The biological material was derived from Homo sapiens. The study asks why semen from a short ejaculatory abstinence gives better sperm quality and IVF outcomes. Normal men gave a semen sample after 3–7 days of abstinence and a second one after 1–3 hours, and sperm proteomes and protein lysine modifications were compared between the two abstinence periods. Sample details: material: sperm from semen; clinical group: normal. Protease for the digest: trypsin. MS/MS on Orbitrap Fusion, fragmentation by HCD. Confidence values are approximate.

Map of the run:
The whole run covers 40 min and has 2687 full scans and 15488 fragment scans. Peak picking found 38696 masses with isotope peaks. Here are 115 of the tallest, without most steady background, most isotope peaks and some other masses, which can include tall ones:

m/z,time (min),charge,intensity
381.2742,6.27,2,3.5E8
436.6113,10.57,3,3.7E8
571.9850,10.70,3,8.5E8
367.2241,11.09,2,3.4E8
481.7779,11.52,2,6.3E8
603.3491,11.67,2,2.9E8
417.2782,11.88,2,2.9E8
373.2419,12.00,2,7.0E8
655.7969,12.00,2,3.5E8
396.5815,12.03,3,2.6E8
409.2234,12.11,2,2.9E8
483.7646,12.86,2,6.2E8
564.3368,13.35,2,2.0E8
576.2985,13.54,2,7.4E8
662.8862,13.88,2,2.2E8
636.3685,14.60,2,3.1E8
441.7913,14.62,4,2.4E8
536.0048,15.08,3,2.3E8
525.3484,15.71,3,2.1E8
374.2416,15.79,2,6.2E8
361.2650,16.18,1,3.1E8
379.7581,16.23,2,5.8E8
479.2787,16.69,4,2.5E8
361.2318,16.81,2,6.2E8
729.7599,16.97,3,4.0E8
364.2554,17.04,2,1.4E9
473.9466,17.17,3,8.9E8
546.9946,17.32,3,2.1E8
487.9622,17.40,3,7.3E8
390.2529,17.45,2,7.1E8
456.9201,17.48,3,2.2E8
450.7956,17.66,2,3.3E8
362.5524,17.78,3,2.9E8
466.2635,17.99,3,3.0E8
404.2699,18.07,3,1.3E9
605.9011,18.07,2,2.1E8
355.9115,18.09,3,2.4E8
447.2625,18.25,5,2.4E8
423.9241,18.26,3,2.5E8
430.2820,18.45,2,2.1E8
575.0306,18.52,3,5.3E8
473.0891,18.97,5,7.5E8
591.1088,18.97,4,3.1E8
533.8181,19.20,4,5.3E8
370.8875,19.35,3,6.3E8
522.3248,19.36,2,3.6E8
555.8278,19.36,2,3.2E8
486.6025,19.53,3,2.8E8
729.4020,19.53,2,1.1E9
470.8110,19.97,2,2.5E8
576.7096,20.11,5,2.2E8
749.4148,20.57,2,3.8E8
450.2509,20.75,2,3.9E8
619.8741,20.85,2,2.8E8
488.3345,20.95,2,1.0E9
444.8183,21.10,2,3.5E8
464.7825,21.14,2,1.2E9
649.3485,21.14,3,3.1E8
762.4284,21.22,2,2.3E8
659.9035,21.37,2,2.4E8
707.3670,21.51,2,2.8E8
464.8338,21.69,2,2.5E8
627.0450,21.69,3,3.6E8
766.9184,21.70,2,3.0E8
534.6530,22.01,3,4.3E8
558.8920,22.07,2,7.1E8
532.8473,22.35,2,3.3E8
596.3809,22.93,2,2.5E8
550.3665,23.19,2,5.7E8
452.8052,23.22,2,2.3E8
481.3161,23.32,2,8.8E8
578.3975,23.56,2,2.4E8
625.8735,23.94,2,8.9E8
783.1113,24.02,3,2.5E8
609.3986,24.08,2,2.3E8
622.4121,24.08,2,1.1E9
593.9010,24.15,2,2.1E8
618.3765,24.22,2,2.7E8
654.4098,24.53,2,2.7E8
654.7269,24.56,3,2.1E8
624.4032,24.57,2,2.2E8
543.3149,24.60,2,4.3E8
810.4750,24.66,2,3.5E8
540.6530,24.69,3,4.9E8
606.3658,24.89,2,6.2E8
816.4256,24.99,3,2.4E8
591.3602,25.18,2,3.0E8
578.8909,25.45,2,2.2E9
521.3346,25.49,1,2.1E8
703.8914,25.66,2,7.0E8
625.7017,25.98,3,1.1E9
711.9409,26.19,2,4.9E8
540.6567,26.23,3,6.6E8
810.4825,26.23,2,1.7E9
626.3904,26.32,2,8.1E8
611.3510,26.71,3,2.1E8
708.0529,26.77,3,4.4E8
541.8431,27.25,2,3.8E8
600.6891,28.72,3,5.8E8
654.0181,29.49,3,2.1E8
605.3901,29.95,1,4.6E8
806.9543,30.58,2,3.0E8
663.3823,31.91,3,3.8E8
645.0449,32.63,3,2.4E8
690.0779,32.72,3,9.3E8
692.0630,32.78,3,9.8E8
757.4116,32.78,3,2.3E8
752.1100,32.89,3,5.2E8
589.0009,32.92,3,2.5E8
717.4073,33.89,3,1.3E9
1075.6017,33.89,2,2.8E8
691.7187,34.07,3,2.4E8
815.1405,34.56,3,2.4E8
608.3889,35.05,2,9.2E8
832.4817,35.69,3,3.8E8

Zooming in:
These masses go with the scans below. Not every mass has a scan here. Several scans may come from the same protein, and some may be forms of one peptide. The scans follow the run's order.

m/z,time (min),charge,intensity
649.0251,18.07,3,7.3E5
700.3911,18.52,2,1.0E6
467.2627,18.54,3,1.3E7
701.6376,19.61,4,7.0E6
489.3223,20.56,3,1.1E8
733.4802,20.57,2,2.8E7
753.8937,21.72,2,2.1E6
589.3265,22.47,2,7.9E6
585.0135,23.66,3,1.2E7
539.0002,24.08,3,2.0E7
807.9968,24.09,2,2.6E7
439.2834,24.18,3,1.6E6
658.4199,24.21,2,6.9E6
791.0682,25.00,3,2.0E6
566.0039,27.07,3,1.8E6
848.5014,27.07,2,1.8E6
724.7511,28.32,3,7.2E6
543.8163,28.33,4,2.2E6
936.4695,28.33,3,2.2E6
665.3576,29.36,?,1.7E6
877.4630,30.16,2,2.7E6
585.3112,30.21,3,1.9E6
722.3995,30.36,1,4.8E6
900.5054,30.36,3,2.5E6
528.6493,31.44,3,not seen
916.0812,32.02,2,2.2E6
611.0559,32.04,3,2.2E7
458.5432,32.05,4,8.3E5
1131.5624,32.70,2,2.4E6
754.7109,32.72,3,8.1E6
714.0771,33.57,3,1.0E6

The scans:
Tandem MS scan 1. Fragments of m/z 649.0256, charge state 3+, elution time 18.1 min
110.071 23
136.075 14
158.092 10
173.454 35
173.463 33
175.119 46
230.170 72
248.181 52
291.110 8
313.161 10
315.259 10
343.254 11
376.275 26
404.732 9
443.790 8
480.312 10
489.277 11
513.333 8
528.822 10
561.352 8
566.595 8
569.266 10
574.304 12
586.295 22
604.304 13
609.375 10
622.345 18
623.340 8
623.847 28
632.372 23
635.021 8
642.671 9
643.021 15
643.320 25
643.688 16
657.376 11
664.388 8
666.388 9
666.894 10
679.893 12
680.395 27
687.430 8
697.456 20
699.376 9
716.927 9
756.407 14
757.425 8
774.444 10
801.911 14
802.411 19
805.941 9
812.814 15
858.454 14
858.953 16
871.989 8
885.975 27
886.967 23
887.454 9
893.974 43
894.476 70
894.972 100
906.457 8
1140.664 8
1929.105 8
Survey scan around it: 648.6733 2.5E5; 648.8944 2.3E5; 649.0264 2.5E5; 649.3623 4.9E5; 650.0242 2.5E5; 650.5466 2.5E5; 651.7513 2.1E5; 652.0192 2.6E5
Peaks accounted for:
whole tag: 230.170
y(1): 175.119
b(6)²⁺: 623.847
b(7)²⁺: 680.395
b(11)²⁺: 885.975
y(5): 586.295
y(11)²⁺ iso1: 802.411
precursor-H2O³⁺: 643.021
y(11)²⁺: 801.911
y(9)²⁺: 657.376
b(1): 343.254
a(1): 315.259
y(1)-NH3: 158.092
y(7)²⁺: 528.822
y(5)-NH3: 569.266
y(6): 699.376
b(9)²⁺: 757.425
Possible peptides:
* (+229.16)-LC(+57.02)EQEK(+229.16)LPGQER | 99%
Source protein: Golgin subfamily A member 6-like protein 4 (GOLGA6L4, A6NEF3) (or a close relative)

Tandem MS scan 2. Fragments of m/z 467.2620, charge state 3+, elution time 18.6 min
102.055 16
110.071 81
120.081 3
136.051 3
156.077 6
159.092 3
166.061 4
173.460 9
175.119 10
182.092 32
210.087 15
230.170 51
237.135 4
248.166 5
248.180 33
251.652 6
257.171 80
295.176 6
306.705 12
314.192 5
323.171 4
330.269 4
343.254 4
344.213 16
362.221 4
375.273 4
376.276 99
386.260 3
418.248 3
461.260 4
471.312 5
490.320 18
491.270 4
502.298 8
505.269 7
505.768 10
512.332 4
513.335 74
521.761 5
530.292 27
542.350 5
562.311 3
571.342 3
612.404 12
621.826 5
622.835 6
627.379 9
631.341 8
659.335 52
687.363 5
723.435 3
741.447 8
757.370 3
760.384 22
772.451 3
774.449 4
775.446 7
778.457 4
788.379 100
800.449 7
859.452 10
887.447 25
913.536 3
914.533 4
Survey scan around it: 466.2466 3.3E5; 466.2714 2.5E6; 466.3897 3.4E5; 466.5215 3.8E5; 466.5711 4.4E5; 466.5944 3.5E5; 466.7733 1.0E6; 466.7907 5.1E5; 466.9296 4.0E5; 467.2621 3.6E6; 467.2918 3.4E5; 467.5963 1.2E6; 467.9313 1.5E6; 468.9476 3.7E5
Peaks accounted for:
b(4): 788.379
y(1): 376.276
imm(H): 110.071
y(2)²⁺: 257.171
y(2): 513.335
b(3): 659.335
whole tag: 230.170
b(2): 530.292
b(5): 887.447
a(4): 760.384
imm(E): 102.055
b(1): 344.213
y(3)²⁺: 306.705
y(3): 612.404
a(5): 859.452
a(3): 631.341
y(4): 741.447
a(2): 502.298
internal VH: 237.135
y(4)-H2O²⁺: 362.221
precursor-H2O³⁺: 461.260
imm(W): 159.092
y(4)-H2O: 723.435
Possible peptides:
* (+229.16)-NWEEVHK(+229.16) | 99%
Source protein: Enkurin (ENKUR, Q8TC29)

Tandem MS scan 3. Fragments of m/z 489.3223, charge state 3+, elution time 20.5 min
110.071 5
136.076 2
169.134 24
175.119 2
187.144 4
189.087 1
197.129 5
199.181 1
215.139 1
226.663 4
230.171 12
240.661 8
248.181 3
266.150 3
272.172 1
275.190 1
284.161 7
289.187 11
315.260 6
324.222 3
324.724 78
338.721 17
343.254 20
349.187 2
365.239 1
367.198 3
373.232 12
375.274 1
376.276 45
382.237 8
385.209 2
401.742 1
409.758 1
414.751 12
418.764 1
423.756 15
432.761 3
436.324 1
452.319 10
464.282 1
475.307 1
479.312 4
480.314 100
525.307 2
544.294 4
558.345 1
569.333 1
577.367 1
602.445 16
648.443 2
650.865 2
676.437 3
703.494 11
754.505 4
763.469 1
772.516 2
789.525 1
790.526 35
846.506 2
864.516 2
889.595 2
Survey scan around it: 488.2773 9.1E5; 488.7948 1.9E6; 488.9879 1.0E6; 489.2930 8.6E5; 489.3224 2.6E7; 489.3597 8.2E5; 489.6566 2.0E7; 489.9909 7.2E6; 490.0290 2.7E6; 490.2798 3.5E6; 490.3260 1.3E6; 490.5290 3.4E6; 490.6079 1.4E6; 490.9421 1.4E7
Peaks accounted for:
b(2): 480.314
y(1): 376.276
y(5): 790.526
internal PV-CO: 169.134
b(1): 343.254
b(4)²⁺: 338.721
y(3): 602.445
b(6)-H2O²⁺: 423.756
b(5)-H2O²⁺: 373.232
whole tag: 230.171
y(4): 703.494
b(3)²⁺: 289.187
a(2): 452.319
b(2)²⁺: 240.661
b(5)²⁺: 382.237
internal PVS: 284.161
a(1): 315.260
internal PV: 197.129
imm(H): 110.071
internal TI-CO: 187.144
b(6)²⁺: 432.761
b(4): 676.437
internal PVS-H2O: 266.150
y(6): 889.595
b(6)-H2O: 846.506
y(5)-H2O: 772.516
internal PVST: 385.209
b(6): 864.516
a(4): 648.443
b(5): 763.469
b(3): 577.367
internal ST: 189.087
internal TI: 215.139
Possible peptides:
* (+229.16)-IHPVSTIIK(+229.16) | 99%
Source protein: L-lactate dehydrogenase A-like 6B (LDHAL6B, Q9BYZ2)

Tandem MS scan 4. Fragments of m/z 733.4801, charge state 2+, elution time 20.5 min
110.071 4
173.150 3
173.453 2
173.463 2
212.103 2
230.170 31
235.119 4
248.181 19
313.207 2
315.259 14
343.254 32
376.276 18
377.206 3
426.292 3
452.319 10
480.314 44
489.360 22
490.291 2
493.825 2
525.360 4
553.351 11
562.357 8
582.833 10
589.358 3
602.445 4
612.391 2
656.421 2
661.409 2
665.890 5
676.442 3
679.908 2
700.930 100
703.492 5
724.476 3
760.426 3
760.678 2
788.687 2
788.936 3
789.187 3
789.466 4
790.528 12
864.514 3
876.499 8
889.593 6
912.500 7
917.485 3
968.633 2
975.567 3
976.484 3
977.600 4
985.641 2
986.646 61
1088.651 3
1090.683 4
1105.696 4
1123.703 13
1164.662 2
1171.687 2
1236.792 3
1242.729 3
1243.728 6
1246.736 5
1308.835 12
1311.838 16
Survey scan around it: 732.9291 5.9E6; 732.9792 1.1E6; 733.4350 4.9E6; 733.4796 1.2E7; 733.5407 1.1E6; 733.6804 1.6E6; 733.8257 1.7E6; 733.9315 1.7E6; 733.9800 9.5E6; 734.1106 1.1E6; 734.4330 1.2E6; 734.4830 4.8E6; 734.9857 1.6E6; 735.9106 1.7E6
The same neutral mass as scan 3, at another charge and at about the same time. Shared peaks include that scan's b(2), b(4), b(6), y(1), y(3), y(4), y(5) and y(6).
Peaks accounted for:
y(7): 986.646
b(2): 480.314
b(1): 343.254
whole tag: 230.170
y(2): 489.360
y(1): 376.276
a(1): 315.259
y(8): 1123.703
y(5): 790.528
y(8)-H2O²⁺: 553.351
a(2): 452.319
y(8)²⁺: 562.357
y(6): 889.593
y(4): 703.492
internal HP: 235.119
b(7): 977.600
y(3): 602.445
imm(H): 110.071
y(8)-H2O: 1105.696
b(8): 1090.683
b(4): 676.442
precursor-H2O²⁺: 724.476
b(6): 864.514
y(7)-H2O: 968.633
y(7)²⁺: 493.825
Possible peptides:
* (+229.16)-IHPVSTIIK(+229.16) | 99%
Source protein: L-lactate dehydrogenase A-like 6B (LDHAL6B, Q9BYZ2)
Probably co-isolated: (+229.16)-M(+15.99)LVSGAGDIK(+229.16) (2+), giving b(2) 490.291, b(3) 589.358, y(4) 661.409, y(6) 789.466, y(7) 876.499, y(8) 975.567, y(9) 1088.651

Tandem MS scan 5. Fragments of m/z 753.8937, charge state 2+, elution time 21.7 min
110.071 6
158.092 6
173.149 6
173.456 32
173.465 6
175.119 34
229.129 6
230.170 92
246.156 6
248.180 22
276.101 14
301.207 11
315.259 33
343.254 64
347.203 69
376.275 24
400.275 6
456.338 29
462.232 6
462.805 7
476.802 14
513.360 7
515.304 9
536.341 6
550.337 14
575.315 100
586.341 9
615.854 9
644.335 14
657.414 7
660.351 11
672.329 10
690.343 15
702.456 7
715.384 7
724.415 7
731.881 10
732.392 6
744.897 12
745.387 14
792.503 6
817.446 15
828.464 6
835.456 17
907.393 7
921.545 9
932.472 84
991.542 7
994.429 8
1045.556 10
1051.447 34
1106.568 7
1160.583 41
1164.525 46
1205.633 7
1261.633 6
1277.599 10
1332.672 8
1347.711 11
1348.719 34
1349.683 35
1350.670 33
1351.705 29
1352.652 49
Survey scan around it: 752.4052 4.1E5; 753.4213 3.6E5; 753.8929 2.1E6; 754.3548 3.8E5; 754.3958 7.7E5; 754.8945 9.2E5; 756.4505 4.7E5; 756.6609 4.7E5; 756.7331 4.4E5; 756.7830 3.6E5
Peaks accounted for:
y(5): 575.315
whole tag: 230.170
b(7): 932.472
y(3): 347.203
b(1): 343.254
y(11): 1164.525
b(9): 1160.583
y(1): 175.119
y(10): 1051.447
a(1): 315.259
b(2): 456.338
b(6): 817.446
y(6): 690.343
precursor-NH3²⁺: 745.387
b(8): 1045.556
y(6)-H2O: 672.329
y(9): 994.429
b(11): 1332.672
b(5): 657.414
y(8): 907.393
b(3): 513.360
y(4): 462.232
y(2)-NH3: 229.129
b(10): 1261.633
y(2): 246.156
y(1)-NH3: 158.092
Possible peptides:
* (+229.16)-IIGSGC(+57.02)N(+0.98)LDTAR | 99%
Source protein: L-lactate dehydrogenase A-like 6B (LDHAL6B, Q9BYZ2)

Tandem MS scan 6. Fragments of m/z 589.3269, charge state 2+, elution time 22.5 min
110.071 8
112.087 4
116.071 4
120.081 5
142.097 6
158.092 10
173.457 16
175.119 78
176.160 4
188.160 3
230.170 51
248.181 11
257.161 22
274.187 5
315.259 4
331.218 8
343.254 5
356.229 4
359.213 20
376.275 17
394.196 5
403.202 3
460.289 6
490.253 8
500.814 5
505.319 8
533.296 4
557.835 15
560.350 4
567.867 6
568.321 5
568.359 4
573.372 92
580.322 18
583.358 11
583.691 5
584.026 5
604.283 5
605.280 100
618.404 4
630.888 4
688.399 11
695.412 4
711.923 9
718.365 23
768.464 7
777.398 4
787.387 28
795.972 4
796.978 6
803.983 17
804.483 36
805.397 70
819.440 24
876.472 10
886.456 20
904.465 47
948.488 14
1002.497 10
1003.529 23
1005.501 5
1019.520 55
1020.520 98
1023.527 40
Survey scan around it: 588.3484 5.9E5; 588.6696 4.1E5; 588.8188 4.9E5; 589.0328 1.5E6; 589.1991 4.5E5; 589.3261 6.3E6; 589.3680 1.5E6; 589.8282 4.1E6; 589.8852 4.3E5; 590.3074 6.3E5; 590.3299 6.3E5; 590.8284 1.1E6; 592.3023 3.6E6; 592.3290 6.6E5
Peaks accounted for:
b(3): 605.280
y(5): 573.372
y(1): 175.119
b(5): 805.397
whole tag: 230.170
b(6): 904.465
b(5)-H2O: 787.387
y(7): 819.440
b(4): 718.365
b(7): 1003.529
y(2)-NH3: 257.161
b(1): 359.213
b(6)-H2O: 886.456
precursor-H2O²⁺: 580.322
y(6): 688.399
y(1)-NH3: 158.092
a(6): 876.472
b(2): 490.253
a(1): 331.218
y(4): 460.289
y(2): 274.187
a(5): 777.398
imm(R-NH3): 112.087
y(3)-NH3: 356.229
Possible peptides:
* (+229.16)-EMDLSVVR | 99%
Source protein: Nuclear factor NF-kappa-B p105 subunit (NFKB1, P19838)

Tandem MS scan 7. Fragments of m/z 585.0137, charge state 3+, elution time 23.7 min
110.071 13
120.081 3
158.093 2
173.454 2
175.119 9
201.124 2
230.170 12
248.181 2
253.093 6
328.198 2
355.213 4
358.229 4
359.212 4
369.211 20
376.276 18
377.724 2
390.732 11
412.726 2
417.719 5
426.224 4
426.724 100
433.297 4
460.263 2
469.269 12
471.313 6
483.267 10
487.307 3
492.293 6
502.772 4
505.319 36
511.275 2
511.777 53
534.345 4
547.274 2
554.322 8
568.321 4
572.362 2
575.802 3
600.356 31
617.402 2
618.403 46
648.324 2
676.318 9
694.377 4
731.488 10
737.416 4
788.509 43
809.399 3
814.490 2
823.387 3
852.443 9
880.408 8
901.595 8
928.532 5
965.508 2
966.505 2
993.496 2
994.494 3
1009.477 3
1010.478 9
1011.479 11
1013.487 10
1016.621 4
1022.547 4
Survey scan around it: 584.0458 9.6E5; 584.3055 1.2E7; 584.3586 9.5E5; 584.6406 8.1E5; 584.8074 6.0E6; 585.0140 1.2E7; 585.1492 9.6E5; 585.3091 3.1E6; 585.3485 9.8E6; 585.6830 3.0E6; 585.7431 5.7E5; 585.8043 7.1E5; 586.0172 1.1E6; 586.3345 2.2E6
Peaks accounted for:
b(5)²⁺: 426.724
b(7)²⁺: 511.777
y(3): 618.403
y(5): 788.509
y(2): 505.319
b(3): 600.356
b(4)²⁺: 369.211
y(1): 376.276
imm(H): 110.071
whole tag: 230.170
b(6)²⁺: 483.267
y(4): 731.488
b(5): 852.443
y(6): 901.595
internal HD: 253.093
b(2): 471.313
b(5)-H2O²⁺: 417.719
b(7): 1022.547
b(4): 737.416
b(8)²⁺: 568.321
b(1): 358.229
y(7): 1016.621
b(7)-H2O²⁺: 502.772
y(2)-H2O: 487.307
a(3): 572.362
Possible peptides:
* (+229.16)-QLEHDIGIIEK(+229.16) | 99%
Source protein: Enkurin (ENKUR, Q8TC29)

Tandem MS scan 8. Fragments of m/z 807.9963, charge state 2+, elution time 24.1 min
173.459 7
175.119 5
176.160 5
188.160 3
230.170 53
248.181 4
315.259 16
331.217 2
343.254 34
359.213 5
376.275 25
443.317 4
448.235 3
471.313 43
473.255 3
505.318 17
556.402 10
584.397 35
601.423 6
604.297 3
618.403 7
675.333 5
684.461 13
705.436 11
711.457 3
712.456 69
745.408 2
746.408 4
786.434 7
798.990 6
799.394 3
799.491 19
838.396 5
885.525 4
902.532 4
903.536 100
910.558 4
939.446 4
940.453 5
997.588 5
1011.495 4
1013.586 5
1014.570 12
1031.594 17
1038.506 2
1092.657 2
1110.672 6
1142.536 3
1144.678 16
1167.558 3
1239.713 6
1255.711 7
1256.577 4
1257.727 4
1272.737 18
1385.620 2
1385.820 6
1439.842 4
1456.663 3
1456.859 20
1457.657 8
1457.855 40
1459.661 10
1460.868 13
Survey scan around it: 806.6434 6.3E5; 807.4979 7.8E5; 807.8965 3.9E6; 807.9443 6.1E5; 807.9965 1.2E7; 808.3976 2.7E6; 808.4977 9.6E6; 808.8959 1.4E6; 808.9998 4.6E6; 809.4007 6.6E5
Peaks accounted for:
y(6): 903.536
b(4): 712.456
whole tag: 230.170
b(2): 471.313
b(3): 584.397
b(1): 343.254
y(1): 376.275
y(9): 1272.737
y(2): 505.318
y(7): 1031.594
y(8): 1144.678
a(1): 315.259
a(4): 684.461
y(7)-NH3: 1014.570
y(4): 705.436
a(3): 556.402
y(3): 618.403
y(9)-NH3: 1255.711
precursor-H2O²⁺: 798.990
b(9): 1239.713
b(8): 1110.672
y(7)-H2O: 1013.586
b(7): 997.588
a(2): 443.317
y(6)-H2O: 885.525
b(6): 910.558
b(8)-H2O: 1092.657
Possible peptides:
* (+229.16)-IQLQPTSIEK(+229.16) | 99%
Source protein: Mannose-1-phosphate guanylyltransferase catalytic subunit beta (GMPPB, Q9Y5P6)

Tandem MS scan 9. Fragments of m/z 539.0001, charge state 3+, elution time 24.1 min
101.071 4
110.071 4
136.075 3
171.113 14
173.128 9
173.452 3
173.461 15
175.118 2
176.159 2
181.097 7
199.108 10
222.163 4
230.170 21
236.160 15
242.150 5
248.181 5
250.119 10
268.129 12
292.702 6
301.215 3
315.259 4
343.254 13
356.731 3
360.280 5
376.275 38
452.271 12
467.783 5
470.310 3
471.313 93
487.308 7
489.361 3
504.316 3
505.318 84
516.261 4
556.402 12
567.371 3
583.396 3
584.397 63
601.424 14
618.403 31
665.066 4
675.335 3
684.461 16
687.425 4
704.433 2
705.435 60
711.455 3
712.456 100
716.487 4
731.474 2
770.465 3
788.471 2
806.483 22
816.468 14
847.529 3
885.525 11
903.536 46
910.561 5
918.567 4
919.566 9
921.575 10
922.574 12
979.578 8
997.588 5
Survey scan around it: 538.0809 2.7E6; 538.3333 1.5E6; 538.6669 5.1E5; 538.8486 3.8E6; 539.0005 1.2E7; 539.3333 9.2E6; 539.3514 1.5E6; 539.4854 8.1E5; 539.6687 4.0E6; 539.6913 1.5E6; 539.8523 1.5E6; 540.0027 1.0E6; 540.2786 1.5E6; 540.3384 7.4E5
The same neutral mass as scan 8, in a different charge state and at about the same time. Recurring here: that scan's b(4), b(6), b(7), y(1), y(2), y(3), y(4) and y(6).
Peaks accounted for:
b(4): 712.456
b(2): 471.313
y(2): 505.318
b(3): 584.397
y(4): 705.435
y(6): 903.536
y(1): 376.275
y(3): 618.403
y(5): 806.483
whole tag: 230.170
a(4): 684.461
internal PT-CO: 171.113
b(1): 343.254
y(6)²⁺: 452.271
a(3): 556.402
y(6)-H2O: 885.525
internal PT: 199.108
b(7)-H2O: 979.578
y(2)-H2O: 487.308
internal PT-H2O: 181.097
b(7): 997.588
b(6): 910.561
internal QL: 242.150
a(1): 315.259
y(4)-H2O: 687.425
imm(Q): 101.071
b(3)-NH3: 567.371
y(5)-H2O: 788.471
Possible peptides:
* (+229.16)-IQLQPTSIEK(+229.16) | 99%
Source protein: Mannose-1-phosphate guanylyltransferase catalytic subunit beta (GMPPB, Q9Y5P6)

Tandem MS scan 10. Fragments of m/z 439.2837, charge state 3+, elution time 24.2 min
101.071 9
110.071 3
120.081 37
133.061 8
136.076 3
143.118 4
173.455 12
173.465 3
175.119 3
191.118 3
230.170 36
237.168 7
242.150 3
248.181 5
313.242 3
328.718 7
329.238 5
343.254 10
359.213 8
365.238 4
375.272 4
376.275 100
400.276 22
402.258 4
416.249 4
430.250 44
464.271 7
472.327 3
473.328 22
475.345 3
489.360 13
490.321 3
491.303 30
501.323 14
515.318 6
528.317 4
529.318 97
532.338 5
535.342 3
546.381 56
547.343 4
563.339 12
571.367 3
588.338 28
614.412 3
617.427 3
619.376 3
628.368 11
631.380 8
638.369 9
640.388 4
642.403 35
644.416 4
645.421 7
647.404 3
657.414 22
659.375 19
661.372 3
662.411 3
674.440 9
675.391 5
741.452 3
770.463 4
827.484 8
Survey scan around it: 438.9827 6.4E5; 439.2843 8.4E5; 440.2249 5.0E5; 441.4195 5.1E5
Peaks accounted for:
y(1): 376.275
b(3): 529.318
y(3): 546.381
b(2): 430.250
whole tag: 230.170
b(4): 642.403
y(4)-NH3: 657.414
a(3): 501.323
y(2): 489.360
imm(Q): 101.071
y(4): 674.440
b(1): 359.213
b(6): 827.484
a(2): 402.258
b(5): 770.463
a(4): 614.412
internal LQ: 242.150
Possible peptides:
* (+229.16)-EAVLQGLK(+229.16) | 99%
Source protein: Enkurin (ENKUR, Q8TC29)

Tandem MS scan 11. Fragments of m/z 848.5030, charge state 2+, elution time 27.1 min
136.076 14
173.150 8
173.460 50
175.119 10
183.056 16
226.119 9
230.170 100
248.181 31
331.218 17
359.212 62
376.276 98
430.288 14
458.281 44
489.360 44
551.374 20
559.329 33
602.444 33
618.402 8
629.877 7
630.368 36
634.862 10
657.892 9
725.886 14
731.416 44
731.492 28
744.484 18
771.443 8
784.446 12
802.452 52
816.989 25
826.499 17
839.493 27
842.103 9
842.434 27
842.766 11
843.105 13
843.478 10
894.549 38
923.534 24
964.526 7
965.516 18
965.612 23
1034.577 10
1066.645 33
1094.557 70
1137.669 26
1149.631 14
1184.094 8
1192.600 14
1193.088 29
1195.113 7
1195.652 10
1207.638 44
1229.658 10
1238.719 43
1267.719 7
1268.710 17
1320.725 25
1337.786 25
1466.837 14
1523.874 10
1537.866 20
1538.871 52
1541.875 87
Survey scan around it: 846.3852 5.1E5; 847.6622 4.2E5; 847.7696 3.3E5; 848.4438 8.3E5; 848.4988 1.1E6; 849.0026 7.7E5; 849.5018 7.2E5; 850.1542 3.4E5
Peaks accounted for:
whole tag: 230.170
y(1): 376.276
b(8): 1094.557
b(1): 359.212
b(6): 802.452
b(2): 458.281
y(2): 489.360
b(5): 731.416
b(9): 1207.638
y(9): 1238.719
y(5): 894.549
b(4): 630.368
b(3): 559.329
y(3): 602.444
y(4): 731.492
precursor-H2O²⁺: 839.493
y(8): 1137.669
b(10): 1320.725
y(10): 1337.786
b(7): 965.516
a(1): 331.218
a(2): 430.288
imm(Y): 136.076
b(6)-H2O: 784.446
Possible peptides:
* (+229.16)-EVTATAYEIIK(+229.16) | 99%
Source protein: L-lactate dehydrogenase A-like 6B (LDHAL6B, Q9BYZ2)

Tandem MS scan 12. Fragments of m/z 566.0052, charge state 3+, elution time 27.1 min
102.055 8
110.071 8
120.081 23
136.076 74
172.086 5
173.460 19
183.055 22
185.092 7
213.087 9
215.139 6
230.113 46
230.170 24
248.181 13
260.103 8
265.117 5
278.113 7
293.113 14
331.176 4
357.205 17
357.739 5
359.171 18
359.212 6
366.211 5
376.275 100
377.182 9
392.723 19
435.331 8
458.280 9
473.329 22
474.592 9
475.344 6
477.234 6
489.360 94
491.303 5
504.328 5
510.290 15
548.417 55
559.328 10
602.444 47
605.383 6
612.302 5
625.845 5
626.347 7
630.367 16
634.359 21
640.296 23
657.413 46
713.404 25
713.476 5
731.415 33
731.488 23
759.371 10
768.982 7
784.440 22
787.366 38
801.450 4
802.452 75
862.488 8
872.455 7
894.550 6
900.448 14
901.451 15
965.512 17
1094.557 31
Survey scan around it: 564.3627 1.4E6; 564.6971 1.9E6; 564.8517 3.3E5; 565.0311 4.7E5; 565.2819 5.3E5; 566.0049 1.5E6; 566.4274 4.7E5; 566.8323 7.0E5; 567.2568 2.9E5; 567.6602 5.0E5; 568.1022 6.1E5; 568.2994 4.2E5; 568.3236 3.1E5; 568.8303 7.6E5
The same neutral mass as scan 11, in a different charge state and at about the same time. Recurring here: scan 11's b(6), b(7), b(8), y(1), y(2), y(3), y(4) and y(5).
Peaks accounted for:
y(1): 376.275
y(2): 489.360
b(6): 802.452
imm(Y): 136.076
y(3): 602.444
b(5): 731.415
b(8): 1094.557
b(5)-H2O: 713.404
whole tag: 230.170
y(4): 731.488
b(6)-H2O: 784.440
b(7): 965.512
b(4): 630.367
internal YE: 293.113
b(3): 559.328
b(2): 458.280
imm(E): 102.055
y(5): 894.550
internal AYEI: 477.234
b(1): 359.212
y(4)-H2O: 713.476
internal YE-CO: 265.117
Possible peptides:
* (+229.16)-EVTATAYEIIK(+229.16) | 99%
Source protein: L-lactate dehydrogenase A-like 6B (LDHAL6B, Q9BYZ2)

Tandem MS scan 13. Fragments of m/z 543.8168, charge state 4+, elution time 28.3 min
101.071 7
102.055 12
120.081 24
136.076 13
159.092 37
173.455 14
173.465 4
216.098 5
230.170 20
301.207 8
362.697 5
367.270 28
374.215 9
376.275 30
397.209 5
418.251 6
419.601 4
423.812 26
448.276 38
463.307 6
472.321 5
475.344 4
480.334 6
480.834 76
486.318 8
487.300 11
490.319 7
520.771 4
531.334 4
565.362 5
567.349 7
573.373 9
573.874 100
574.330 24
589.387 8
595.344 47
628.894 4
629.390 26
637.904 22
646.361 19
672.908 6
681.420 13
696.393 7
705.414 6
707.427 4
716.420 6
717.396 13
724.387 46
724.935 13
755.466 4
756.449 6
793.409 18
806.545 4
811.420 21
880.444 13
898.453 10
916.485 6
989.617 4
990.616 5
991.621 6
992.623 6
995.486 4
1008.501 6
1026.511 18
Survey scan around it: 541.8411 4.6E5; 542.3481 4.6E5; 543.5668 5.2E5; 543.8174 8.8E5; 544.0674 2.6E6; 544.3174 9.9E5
Peaks accounted for:
y(5)²⁺: 573.874
y(4)²⁺: 480.834
b(3): 595.344
b(4): 724.387
b(2): 448.276
imm(W): 159.092
y(1): 376.275
y(2)²⁺: 367.270
y(6)-NH3²⁺: 629.390
y(3)²⁺: 423.812
imm(F): 120.081
y(6)²⁺: 637.904
b(5): 811.420
whole tag: 230.170
b(7): 1026.511
b(5)-H2O: 793.409
y(7)²⁺: 681.420
y(8)²⁺: 724.935
b(6)-H2O: 880.444
imm(E): 102.055
b(6): 898.453
b(1): 301.207
imm(Q): 101.071
a(3): 567.349
a(4): 696.393
b(7)-H2O: 1008.501
y(7)-NH3²⁺: 672.908
y(8)-NH3²⁺: 716.420
y(4)-NH3²⁺: 472.321
y(5)-NH3²⁺: 565.362
internal SQ: 216.098
Possible peptides:
* (+229.16)-AFFESSQWNIK(+229.16)K(+229.16) | 99%
Source protein: Outer dynein arm-docking complex subunit 3 (ODAD3, A5D8V7)

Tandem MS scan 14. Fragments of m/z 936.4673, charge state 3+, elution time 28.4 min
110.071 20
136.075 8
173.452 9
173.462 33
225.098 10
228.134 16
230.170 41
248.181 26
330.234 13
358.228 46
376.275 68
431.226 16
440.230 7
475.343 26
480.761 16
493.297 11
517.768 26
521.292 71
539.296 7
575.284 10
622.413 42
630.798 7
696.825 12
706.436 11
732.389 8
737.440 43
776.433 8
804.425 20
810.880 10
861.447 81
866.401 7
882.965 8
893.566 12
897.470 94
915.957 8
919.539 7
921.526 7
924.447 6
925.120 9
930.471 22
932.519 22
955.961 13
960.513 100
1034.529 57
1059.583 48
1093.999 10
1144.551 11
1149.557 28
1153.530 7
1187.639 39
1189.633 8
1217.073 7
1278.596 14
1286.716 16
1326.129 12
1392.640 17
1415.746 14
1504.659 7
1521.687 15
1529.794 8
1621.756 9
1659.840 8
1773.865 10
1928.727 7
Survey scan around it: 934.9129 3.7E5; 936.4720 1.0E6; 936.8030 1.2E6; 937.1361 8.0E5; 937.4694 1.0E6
Peaks accounted for:
b(6): 960.513
y(5): 897.470
b(5): 861.447
b(2): 521.292
y(1): 376.275
y(6): 1034.529
b(7): 1059.583
b(1): 358.228
y(4): 737.440
y(3): 622.413
whole tag: 230.170
b(8): 1187.639
y(7): 1149.557
y(2): 475.343
y(6)²⁺: 517.768
a(6): 932.519
precursor-H2O³⁺: 930.471
imm(H): 110.071
b(4): 804.425
y(9): 1392.640
internal VQ: 228.134
b(9): 1286.716
y(10): 1521.687
y(8): 1278.596
b(10): 1415.746
a(1): 330.234
b(14)²⁺: 955.961
y(9)²⁺: 696.825
a(2): 493.297
b(13): 1773.865
y(11)²⁺: 810.880
y(7)²⁺: 575.284
a(4): 776.433
b(11): 1529.794
imm(Y): 136.075
y(12)-NH3²⁺: 866.401
y(8)-H2O²⁺: 630.798
y(5)-H2O²⁺: 440.230
y(18)-NH3²⁺: 1217.073
internal PWGVV: 539.296
y(10)-NH3: 1504.659
y(13)²⁺: 924.447
Possible peptides:
* (+229.16)-QYPWGVVQVENEN(+0.98)HC(+57.02)DFVK(+229.16) | 99%
Source protein: Septin-8 (SEPTIN8, Q92599) (or a close relative)

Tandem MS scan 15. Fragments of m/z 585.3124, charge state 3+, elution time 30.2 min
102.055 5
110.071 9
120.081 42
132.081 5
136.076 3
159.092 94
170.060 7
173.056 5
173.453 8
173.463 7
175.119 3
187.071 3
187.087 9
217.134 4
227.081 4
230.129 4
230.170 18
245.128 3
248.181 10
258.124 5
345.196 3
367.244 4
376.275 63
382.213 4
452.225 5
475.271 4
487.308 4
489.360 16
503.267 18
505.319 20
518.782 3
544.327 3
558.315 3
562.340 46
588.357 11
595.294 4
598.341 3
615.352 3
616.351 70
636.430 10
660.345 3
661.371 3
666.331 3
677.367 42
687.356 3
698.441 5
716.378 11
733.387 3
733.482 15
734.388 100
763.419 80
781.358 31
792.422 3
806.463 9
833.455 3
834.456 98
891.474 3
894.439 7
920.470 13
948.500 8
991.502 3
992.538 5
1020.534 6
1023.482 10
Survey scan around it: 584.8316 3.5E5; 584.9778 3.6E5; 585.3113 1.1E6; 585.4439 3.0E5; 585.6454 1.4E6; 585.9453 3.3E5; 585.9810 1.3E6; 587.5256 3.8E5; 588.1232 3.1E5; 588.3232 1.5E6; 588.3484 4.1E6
Peaks accounted for:
y(5): 734.388
b(6): 834.456
imm(W): 159.092
b(5): 763.419
b(4): 616.351
y(1): 376.275
y(3): 562.340
imm(F): 120.081
y(4): 677.367
y(2): 505.319
b(3): 503.267
whole tag: 230.170
y(6): 920.470
y(5)-H2O: 716.378
a(4): 588.357
a(6): 806.463
b(7): 1020.534
internal GN(+0.98): 173.056
y(6)-NH3²⁺: 452.225
imm(E): 102.055
internal AW: 258.124
a(7): 992.538
y(2)-H2O: 487.308
a(3): 475.271
internal AW-CO: 230.129
y(7): 991.502
y(4)-NH3: 660.345
b(1): 345.196
internal GE: 187.071
b(4)-H2O: 598.341
y(3)-H2O: 544.327
Possible peptides:
* (+229.16)-DGTLFAWGN(+0.98)GEK(+229.16) | 99%
Source protein: Eukaryotic translation initiation factor 2A (EIF2A, Q9BY44)

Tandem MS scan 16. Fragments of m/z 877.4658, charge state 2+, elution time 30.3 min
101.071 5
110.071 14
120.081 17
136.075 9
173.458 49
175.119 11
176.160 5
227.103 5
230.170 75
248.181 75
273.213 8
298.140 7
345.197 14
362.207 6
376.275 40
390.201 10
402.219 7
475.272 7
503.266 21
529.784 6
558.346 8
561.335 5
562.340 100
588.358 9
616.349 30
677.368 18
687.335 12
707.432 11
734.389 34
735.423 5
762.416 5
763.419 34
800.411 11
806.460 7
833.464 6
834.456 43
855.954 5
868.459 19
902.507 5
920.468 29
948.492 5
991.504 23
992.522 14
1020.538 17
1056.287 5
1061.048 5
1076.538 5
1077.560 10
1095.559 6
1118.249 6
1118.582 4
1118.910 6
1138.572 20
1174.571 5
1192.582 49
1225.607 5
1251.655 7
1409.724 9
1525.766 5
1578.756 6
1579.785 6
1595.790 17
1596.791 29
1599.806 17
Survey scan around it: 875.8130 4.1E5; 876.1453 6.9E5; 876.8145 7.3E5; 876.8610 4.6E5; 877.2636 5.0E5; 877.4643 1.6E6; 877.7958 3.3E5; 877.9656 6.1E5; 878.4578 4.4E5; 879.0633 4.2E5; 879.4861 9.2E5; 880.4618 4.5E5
Same neutral mass as scan 15, in a different charge state and at about the same time. The peaks in common include that scan's b(6), b(7), y(1), y(3), y(4), y(5), y(6) and y(7).
Peaks accounted for:
y(3): 562.340
whole tag: 230.170
b(9): 1192.582
b(6): 834.456
y(1): 376.275
b(5): 763.419
y(5): 734.389
b(4): 616.349
y(6): 920.468
y(7): 991.504
b(3): 503.266
y(8): 1138.572
precursor-H2O²⁺: 868.459
y(4): 677.368
imm(F): 120.081
b(7): 1020.538
b(1): 345.197
b(8): 1077.560
y(11): 1409.724
a(4): 588.358
b(2): 402.219
a(3): 475.272
y(9): 1251.655
a(6): 806.460
internal TLF: 362.207
b(9)-H2O: 1174.571
a(5): 735.423
Possible peptides:
* (+229.16)-DGTLFAWGN(+0.98)GEK(+229.16) | 99%
Source protein: Eukaryotic translation initiation factor 2A (EIF2A, Q9BY44)

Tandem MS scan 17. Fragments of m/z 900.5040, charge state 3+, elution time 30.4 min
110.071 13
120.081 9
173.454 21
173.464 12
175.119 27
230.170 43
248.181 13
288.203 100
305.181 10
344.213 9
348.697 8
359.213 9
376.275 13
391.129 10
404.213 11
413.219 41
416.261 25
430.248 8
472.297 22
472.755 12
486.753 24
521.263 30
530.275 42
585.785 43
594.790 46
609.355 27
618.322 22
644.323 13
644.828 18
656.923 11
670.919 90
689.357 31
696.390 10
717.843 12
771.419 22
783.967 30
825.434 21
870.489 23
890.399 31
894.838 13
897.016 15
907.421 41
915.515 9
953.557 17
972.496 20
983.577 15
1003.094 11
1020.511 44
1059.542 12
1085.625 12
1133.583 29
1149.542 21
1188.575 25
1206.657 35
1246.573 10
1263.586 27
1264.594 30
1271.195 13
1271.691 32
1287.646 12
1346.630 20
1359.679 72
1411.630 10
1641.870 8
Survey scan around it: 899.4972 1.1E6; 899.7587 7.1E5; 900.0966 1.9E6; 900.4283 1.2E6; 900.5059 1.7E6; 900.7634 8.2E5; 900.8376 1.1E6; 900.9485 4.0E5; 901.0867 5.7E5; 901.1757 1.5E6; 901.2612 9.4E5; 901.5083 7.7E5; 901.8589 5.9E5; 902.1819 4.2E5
Peaks accounted for:
y(2): 288.203
b(8)²⁺: 670.919
y(11): 1359.679
whole tag: 230.170
b(3): 530.275
b(17)²⁺: 1206.657
b(10)²⁺: 783.967
y(9): 1133.583
y(1): 175.119
b(6): 870.489
b(5): 771.419
b(13)²⁺: 953.557
b(12)²⁺: 897.016
b(7): 983.577
precursor-NH3³⁺: 894.838
y(16)²⁺: 1085.625
b(14)²⁺: 1003.094
y(13)²⁺: 915.515
b(1): 344.213
Possible peptides:
* (+229.16)-NADLQVLK(+229.16)PEPELVYEDLR | 99%
Source protein: Polymeric immunoglobulin receptor (PIGR, P01833)

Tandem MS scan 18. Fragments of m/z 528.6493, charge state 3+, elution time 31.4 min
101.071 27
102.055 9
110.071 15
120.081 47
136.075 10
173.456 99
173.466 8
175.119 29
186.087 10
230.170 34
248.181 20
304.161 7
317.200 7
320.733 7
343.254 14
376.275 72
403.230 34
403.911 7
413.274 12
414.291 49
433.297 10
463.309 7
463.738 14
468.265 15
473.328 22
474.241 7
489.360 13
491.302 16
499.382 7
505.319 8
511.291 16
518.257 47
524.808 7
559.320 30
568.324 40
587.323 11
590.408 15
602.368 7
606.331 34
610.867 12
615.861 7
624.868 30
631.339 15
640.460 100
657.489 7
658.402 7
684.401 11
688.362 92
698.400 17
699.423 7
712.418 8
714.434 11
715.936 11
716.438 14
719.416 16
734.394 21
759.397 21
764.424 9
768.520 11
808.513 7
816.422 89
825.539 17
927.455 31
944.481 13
Peaks accounted for:
b(4): 640.460
y(6): 688.362
y(8): 816.422
b(2): 414.291
y(4): 518.257
y(3): 403.230
whole tag: 230.170
y(9)-NH3: 927.455
y(1): 175.119
imm(Q): 101.071
y(7): 759.397
b(6): 825.539
y(5): 631.339
y(9)-H2O²⁺: 463.738
b(1): 343.254
y(9): 944.481
b(5): 768.520
internal QG: 186.087
imm(E): 102.055
y(2): 304.161
a(3): 499.382
b(6)-NH3: 808.513
Possible peptides:
* (+229.16)-LALLQGAGLDVER | 99%
Source protein: F-BAR and double SH3 domains protein 1 (FCHSD1, Q86WN1)

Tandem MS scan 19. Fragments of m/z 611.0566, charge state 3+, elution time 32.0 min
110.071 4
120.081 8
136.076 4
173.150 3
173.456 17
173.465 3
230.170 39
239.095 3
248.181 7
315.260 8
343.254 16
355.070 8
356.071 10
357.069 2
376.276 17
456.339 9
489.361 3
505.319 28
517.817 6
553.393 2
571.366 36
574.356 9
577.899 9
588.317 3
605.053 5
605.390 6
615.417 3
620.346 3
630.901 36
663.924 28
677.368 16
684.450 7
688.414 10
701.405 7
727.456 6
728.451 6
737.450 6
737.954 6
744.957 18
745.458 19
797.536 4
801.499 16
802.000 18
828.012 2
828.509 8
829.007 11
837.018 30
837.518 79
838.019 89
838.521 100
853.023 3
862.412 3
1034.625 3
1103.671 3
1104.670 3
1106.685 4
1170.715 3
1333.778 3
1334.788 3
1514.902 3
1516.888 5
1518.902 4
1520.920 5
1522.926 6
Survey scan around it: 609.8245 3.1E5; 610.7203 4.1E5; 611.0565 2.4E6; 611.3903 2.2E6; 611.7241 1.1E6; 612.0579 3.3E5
Peaks accounted for:
whole tag: 230.170
y(7)²⁺: 630.901
b(3): 571.366
b(8)²⁺: 663.924
y(2): 505.319
y(9)²⁺ iso1: 745.458
y(9)²⁺: 744.957
y(1): 376.276
b(1): 343.254
y(4): 677.368
y(8)²⁺: 688.414
y(6)²⁺: 574.356
b(2): 456.339
b(6)²⁺: 577.899
a(1): 315.260
b(4): 684.450
precursor-H2O³⁺ iso1: 605.390
b(9)²⁺: 728.451
y(5)²⁺: 517.817
precursor-H2O³⁺: 605.053
b(5): 797.536
y(3): 620.346
y(5): 1034.625
Possible peptides:
* (+229.16)-LLDLLK(+229.16)GDEK(+229.16) | 99%
Source protein: Outer dynein arm-docking complex subunit 3 (ODAD3, A5D8V7)

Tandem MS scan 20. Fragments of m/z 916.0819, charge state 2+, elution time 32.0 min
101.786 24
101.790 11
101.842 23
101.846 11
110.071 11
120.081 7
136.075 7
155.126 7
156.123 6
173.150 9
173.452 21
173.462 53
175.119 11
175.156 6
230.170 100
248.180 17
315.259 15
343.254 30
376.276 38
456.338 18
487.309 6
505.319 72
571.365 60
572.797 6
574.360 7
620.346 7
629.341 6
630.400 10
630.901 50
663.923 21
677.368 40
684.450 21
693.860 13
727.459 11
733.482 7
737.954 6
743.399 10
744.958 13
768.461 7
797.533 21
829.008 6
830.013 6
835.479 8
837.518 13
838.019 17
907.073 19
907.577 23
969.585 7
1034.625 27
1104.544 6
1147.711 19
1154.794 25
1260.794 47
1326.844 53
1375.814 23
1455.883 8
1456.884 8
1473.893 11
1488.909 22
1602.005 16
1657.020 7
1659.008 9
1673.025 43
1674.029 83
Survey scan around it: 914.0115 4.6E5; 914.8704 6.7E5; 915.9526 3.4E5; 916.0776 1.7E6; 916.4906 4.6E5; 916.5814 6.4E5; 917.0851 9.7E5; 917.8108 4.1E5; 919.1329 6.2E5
The same neutral mass as scan 19, in a different charge state and at about the same time. Shared peaks include scan 19's y(1), y(2), y(3), y(4), y(5), y(6)²⁺, y(7)²⁺ and y(9)²⁺.
Peaks accounted for:
whole tag: 230.170
y(2): 505.319
b(3): 571.365
b(8): 1326.844
y(7)²⁺: 630.901
y(7): 1260.794
y(4): 677.368
y(1): 376.276
b(1): 343.254
y(5): 1034.625
b(6): 1154.794
y(8): 1375.814
precursor-H2O²⁺ iso1: 907.577
y(9): 1488.909
b(4): 684.450
b(8)²⁺: 663.923
b(5): 797.533
y(6): 1147.711
precursor-H2O²⁺: 907.073
b(2): 456.338
a(1): 315.259
y(9)²⁺: 744.958
b(9) iso1: 1456.884
b(9): 1455.883
y(6)²⁺: 574.360
y(3): 620.346
y(2)-H2O: 487.309
Possible peptides:
* (+229.16)-LLDLLK(+229.16)GDEK(+229.16) | 99%
Source protein: Outer dynein arm-docking complex subunit 3 (ODAD3, A5D8V7)

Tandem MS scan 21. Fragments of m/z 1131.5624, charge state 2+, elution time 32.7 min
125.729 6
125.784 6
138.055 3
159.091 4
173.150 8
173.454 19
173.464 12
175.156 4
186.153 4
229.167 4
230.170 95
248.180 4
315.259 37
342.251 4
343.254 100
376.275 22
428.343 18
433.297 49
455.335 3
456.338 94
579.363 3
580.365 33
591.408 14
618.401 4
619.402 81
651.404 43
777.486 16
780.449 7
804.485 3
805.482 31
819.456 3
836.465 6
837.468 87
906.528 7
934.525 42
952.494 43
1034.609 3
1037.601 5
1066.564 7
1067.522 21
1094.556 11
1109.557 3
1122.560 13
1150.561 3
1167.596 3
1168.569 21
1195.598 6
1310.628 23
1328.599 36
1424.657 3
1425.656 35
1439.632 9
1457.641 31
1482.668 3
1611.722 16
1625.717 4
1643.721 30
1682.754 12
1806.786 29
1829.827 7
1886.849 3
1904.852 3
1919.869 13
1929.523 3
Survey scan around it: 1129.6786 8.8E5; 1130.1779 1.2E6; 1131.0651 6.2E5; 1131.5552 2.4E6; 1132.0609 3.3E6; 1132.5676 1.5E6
Peaks accounted for:
b(1): 343.254
whole tag: 230.170
b(2): 456.338
y(6): 837.468
b(3): 619.402
y(2): 433.297
y(4): 651.404
y(7): 952.494
b(5): 934.525
a(1): 315.259
y(10): 1328.599
b(9): 1425.656
y(3): 580.365
y(11): 1457.641
b(4): 805.482
y(12): 1643.721
y(13): 1806.786
b(8): 1310.628
y(1): 376.275
y(8): 1067.522
y(9): 1168.569
a(2): 428.343
b(11): 1611.722
a(4): 777.486
a(3): 591.408
y(14): 1919.869
precursor-H2O²⁺: 1122.560
b(12): 1682.754
b(6): 1094.556
y(11)-H2O: 1439.632
b(13): 1829.827
y(5): 780.449
a(6): 1066.564
a(5): 906.528
b(7): 1195.598
imm(W): 159.091
y(12)-H2O: 1625.717
b(10): 1482.668
y(6)-H2O: 819.456
y(9)-H2O: 1150.561
b(14): 1886.849
Possible peptides:
* (+229.16)-LIYWEC(+57.02)TDDGEAFGK(+229.16) | 99%
Source protein: Binder of sperm protein homolog 1 (BSPH1, Q075Z2)

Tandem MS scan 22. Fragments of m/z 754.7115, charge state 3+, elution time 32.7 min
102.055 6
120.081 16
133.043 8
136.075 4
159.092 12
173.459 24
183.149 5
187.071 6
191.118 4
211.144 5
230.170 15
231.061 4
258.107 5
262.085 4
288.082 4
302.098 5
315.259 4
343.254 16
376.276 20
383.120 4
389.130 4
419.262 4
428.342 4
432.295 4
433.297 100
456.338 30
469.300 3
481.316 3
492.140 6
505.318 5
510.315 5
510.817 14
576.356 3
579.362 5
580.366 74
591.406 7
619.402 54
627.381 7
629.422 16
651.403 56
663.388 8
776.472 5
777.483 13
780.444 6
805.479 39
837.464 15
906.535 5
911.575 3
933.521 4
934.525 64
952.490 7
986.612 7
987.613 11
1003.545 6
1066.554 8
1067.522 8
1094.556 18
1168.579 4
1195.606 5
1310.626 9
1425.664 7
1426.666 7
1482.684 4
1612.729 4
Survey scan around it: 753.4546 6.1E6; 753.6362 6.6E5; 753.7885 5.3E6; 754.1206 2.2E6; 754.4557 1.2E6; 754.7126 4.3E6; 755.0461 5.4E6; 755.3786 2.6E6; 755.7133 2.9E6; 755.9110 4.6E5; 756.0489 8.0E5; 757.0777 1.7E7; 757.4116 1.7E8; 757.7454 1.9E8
The same neutral mass as scan 21, at another charge and at about the same time. The peaks in common include that scan's y(2), y(3), y(4), y(5), y(6), y(7), y(8) and y(9).
Peaks accounted for:
y(2): 433.297
y(3): 580.366
b(5): 934.525
y(4): 651.403
b(3): 619.402
b(4): 805.479
b(2): 456.338
y(1): 376.276
b(6): 1094.556
imm(F): 120.081
b(1): 343.254
y(6): 837.464
whole tag: 230.170
a(4): 777.483
imm(W): 159.092
b(8): 1310.626
a(6): 1066.554
imm(C(cam)): 133.043
y(8): 1067.522
a(3): 591.406
b(9) iso1: 1426.666
b(9): 1425.664
y(7): 952.490
y(5): 780.444
imm(E): 102.055
internal GE: 187.071
internal C(+57.02)TDD: 492.140
internal DGE: 302.098
b(7): 1195.606
internal GEA: 258.107
b(10): 1482.684
internal DD: 231.061
a(1): 315.259
imm(Y): 136.075
internal C(+57.02)T: 262.085
internal DDG: 288.082
internal TDDG: 389.130
a(2): 428.342
y(9): 1168.579
Possible peptides:
* (+229.16)-LIYWEC(+57.02)TDDGEAFGK(+229.16) | 99%
Source protein: Binder of sperm protein homolog 1 (BSPH1, Q075Z2)
Probably co-isolated: (+229.16)-IHFPLVTYAPIISAEK(+229.16) (3+), giving y(2) 505.318, y(3) 576.356, b(3) 627.381, y(4) 663.388, y(5) 776.472, y(7) 986.612

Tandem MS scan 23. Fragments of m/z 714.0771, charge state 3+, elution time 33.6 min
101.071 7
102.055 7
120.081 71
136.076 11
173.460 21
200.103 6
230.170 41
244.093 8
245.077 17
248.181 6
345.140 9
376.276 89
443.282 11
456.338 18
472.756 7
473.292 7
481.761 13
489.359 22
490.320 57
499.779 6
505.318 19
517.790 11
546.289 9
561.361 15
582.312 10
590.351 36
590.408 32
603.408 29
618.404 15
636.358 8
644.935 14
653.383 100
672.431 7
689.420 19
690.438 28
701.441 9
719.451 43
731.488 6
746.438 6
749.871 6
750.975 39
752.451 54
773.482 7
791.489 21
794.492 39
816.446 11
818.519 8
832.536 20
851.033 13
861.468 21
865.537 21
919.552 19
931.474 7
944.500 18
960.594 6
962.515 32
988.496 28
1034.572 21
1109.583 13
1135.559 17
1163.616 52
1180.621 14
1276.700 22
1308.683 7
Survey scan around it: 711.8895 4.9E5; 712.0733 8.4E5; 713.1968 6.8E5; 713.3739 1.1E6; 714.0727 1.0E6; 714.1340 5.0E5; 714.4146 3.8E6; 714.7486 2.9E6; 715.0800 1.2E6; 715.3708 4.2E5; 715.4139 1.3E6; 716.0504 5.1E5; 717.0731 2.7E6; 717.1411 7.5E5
Peaks accounted for:
y(1): 376.276
imm(F): 120.081
b(2): 490.320
y(4): 719.451
whole tag: 230.170
b(7): 962.515
y(3): 590.408
y(2): 489.359
b(6): 861.468
y(5): 832.536
b(4): 689.420
b(7)-H2O: 944.500
b(3): 561.361
b(9): 1180.621
b(8): 1109.583
y(4)-H2O: 701.441
b(10): 1308.683
imm(Q): 101.071
imm(E): 102.055
b(5): 746.438
internal AQ: 200.103
y(6): 960.594
Possible peptides:
* (+229.16)-FLAQGDTFAQLETLK(+229.16) | 99%
Source protein: Outer dynein arm-docking complex subunit 3 (ODAD3, A5D8V7)

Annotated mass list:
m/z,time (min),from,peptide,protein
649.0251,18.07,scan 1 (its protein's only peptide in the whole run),(+229.16)-LC(+57.02)EQEK(+229.16)LPGQER,GOLGA6L4 (or a close relative) (rests on one peptide)
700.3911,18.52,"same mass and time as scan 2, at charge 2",(+229.16)-NWEEVHK(+229.16),ENKUR
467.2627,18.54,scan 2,(+229.16)-NWEEVHK(+229.16),ENKUR
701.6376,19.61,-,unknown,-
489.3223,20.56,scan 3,(+229.16)-IHPVSTIIK(+229.16),LDHAL6B
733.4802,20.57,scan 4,(+229.16)-IHPVSTIIK(+229.16),LDHAL6B
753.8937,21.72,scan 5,(+229.16)-IIGSGC(+57.02)N(+0.98)LDTAR,LDHAL6B
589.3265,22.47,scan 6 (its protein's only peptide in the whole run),(+229.16)-EMDLSVVR,NFKB1 (rests on one peptide)
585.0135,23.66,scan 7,(+229.16)-QLEHDIGIIEK(+229.16),ENKUR
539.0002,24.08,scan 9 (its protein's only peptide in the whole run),(+229.16)-IQLQPTSIEK(+229.16),GMPPB (rests on one peptide)
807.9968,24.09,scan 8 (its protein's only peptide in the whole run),(+229.16)-IQLQPTSIEK(+229.16),GMPPB (rests on one peptide)
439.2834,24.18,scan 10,(+229.16)-EAVLQGLK(+229.16),ENKUR
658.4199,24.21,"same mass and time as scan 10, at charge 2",(+229.16)-EAVLQGLK(+229.16),ENKUR
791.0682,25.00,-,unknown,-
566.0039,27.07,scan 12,(+229.16)-EVTATAYEIIK(+229.16),LDHAL6B
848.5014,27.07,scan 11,(+229.16)-EVTATAYEIIK(+229.16),LDHAL6B
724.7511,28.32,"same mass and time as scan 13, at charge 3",(+229.16)-AFFESSQWNIK(+229.16)K(+229.16),ODAD3
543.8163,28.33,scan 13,(+229.16)-AFFESSQWNIK(+229.16)K(+229.16),ODAD3
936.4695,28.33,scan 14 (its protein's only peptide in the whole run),(+229.16)-QYPWGVVQVENEN(+0.98)HC(+57.02)DFVK(+229.16),SEPTIN8 (or a close relative) (rests on one peptide)
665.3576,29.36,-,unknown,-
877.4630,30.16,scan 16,(+229.16)-DGTLFAWGN(+0.98)GEK(+229.16),EIF2A
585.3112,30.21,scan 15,(+229.16)-DGTLFAWGN(+0.98)GEK(+229.16),EIF2A
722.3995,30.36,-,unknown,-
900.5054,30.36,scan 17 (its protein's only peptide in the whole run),(+229.16)-NADLQVLK(+229.16)PEPELVYEDLR,PIGR (rests on one peptide)
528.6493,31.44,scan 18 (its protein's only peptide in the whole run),(+229.16)-LALLQGAGLDVER,FCHSD1 (rests on one peptide)
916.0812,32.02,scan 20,(+229.16)-LLDLLK(+229.16)GDEK(+229.16),ODAD3
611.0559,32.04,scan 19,(+229.16)-LLDLLK(+229.16)GDEK(+229.16),ODAD3
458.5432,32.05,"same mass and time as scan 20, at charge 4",(+229.16)-LLDLLK(+229.16)GDEK(+229.16),ODAD3
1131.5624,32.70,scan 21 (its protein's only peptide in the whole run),(+229.16)-LIYWEC(+57.02)TDDGEAFGK(+229.16),BSPH1 (rests on one peptide)
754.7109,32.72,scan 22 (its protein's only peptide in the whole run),(+229.16)-LIYWEC(+57.02)TDDGEAFGK(+229.16),BSPH1 (rests on one peptide)
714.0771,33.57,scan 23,(+229.16)-FLAQGDTFAQLETLK(+229.16),ODAD3

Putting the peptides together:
- Scans 2, 7 and 10: 3 peptides of Enkurin (ENKUR, Q8TC29). These scans cover residues 194-201, 203-209 and 236-246 of its 256 residues.
- Scans 3, 4, 5, 11 and 12: 3 peptides of L-lactate dehydrogenase A-like 6B (LDHAL6B, Q9BYZ2). These scans cover residues 207-218, 282-292 and 319-327 of its 381 residues.
- Scans 13, 19, 20 and 23: 3 peptides of Outer dynein arm-docking complex subunit 3 (ODAD3, A5D8V7). These scans cover residues 87-98, 117-126 and 378-392 of its 595 residues.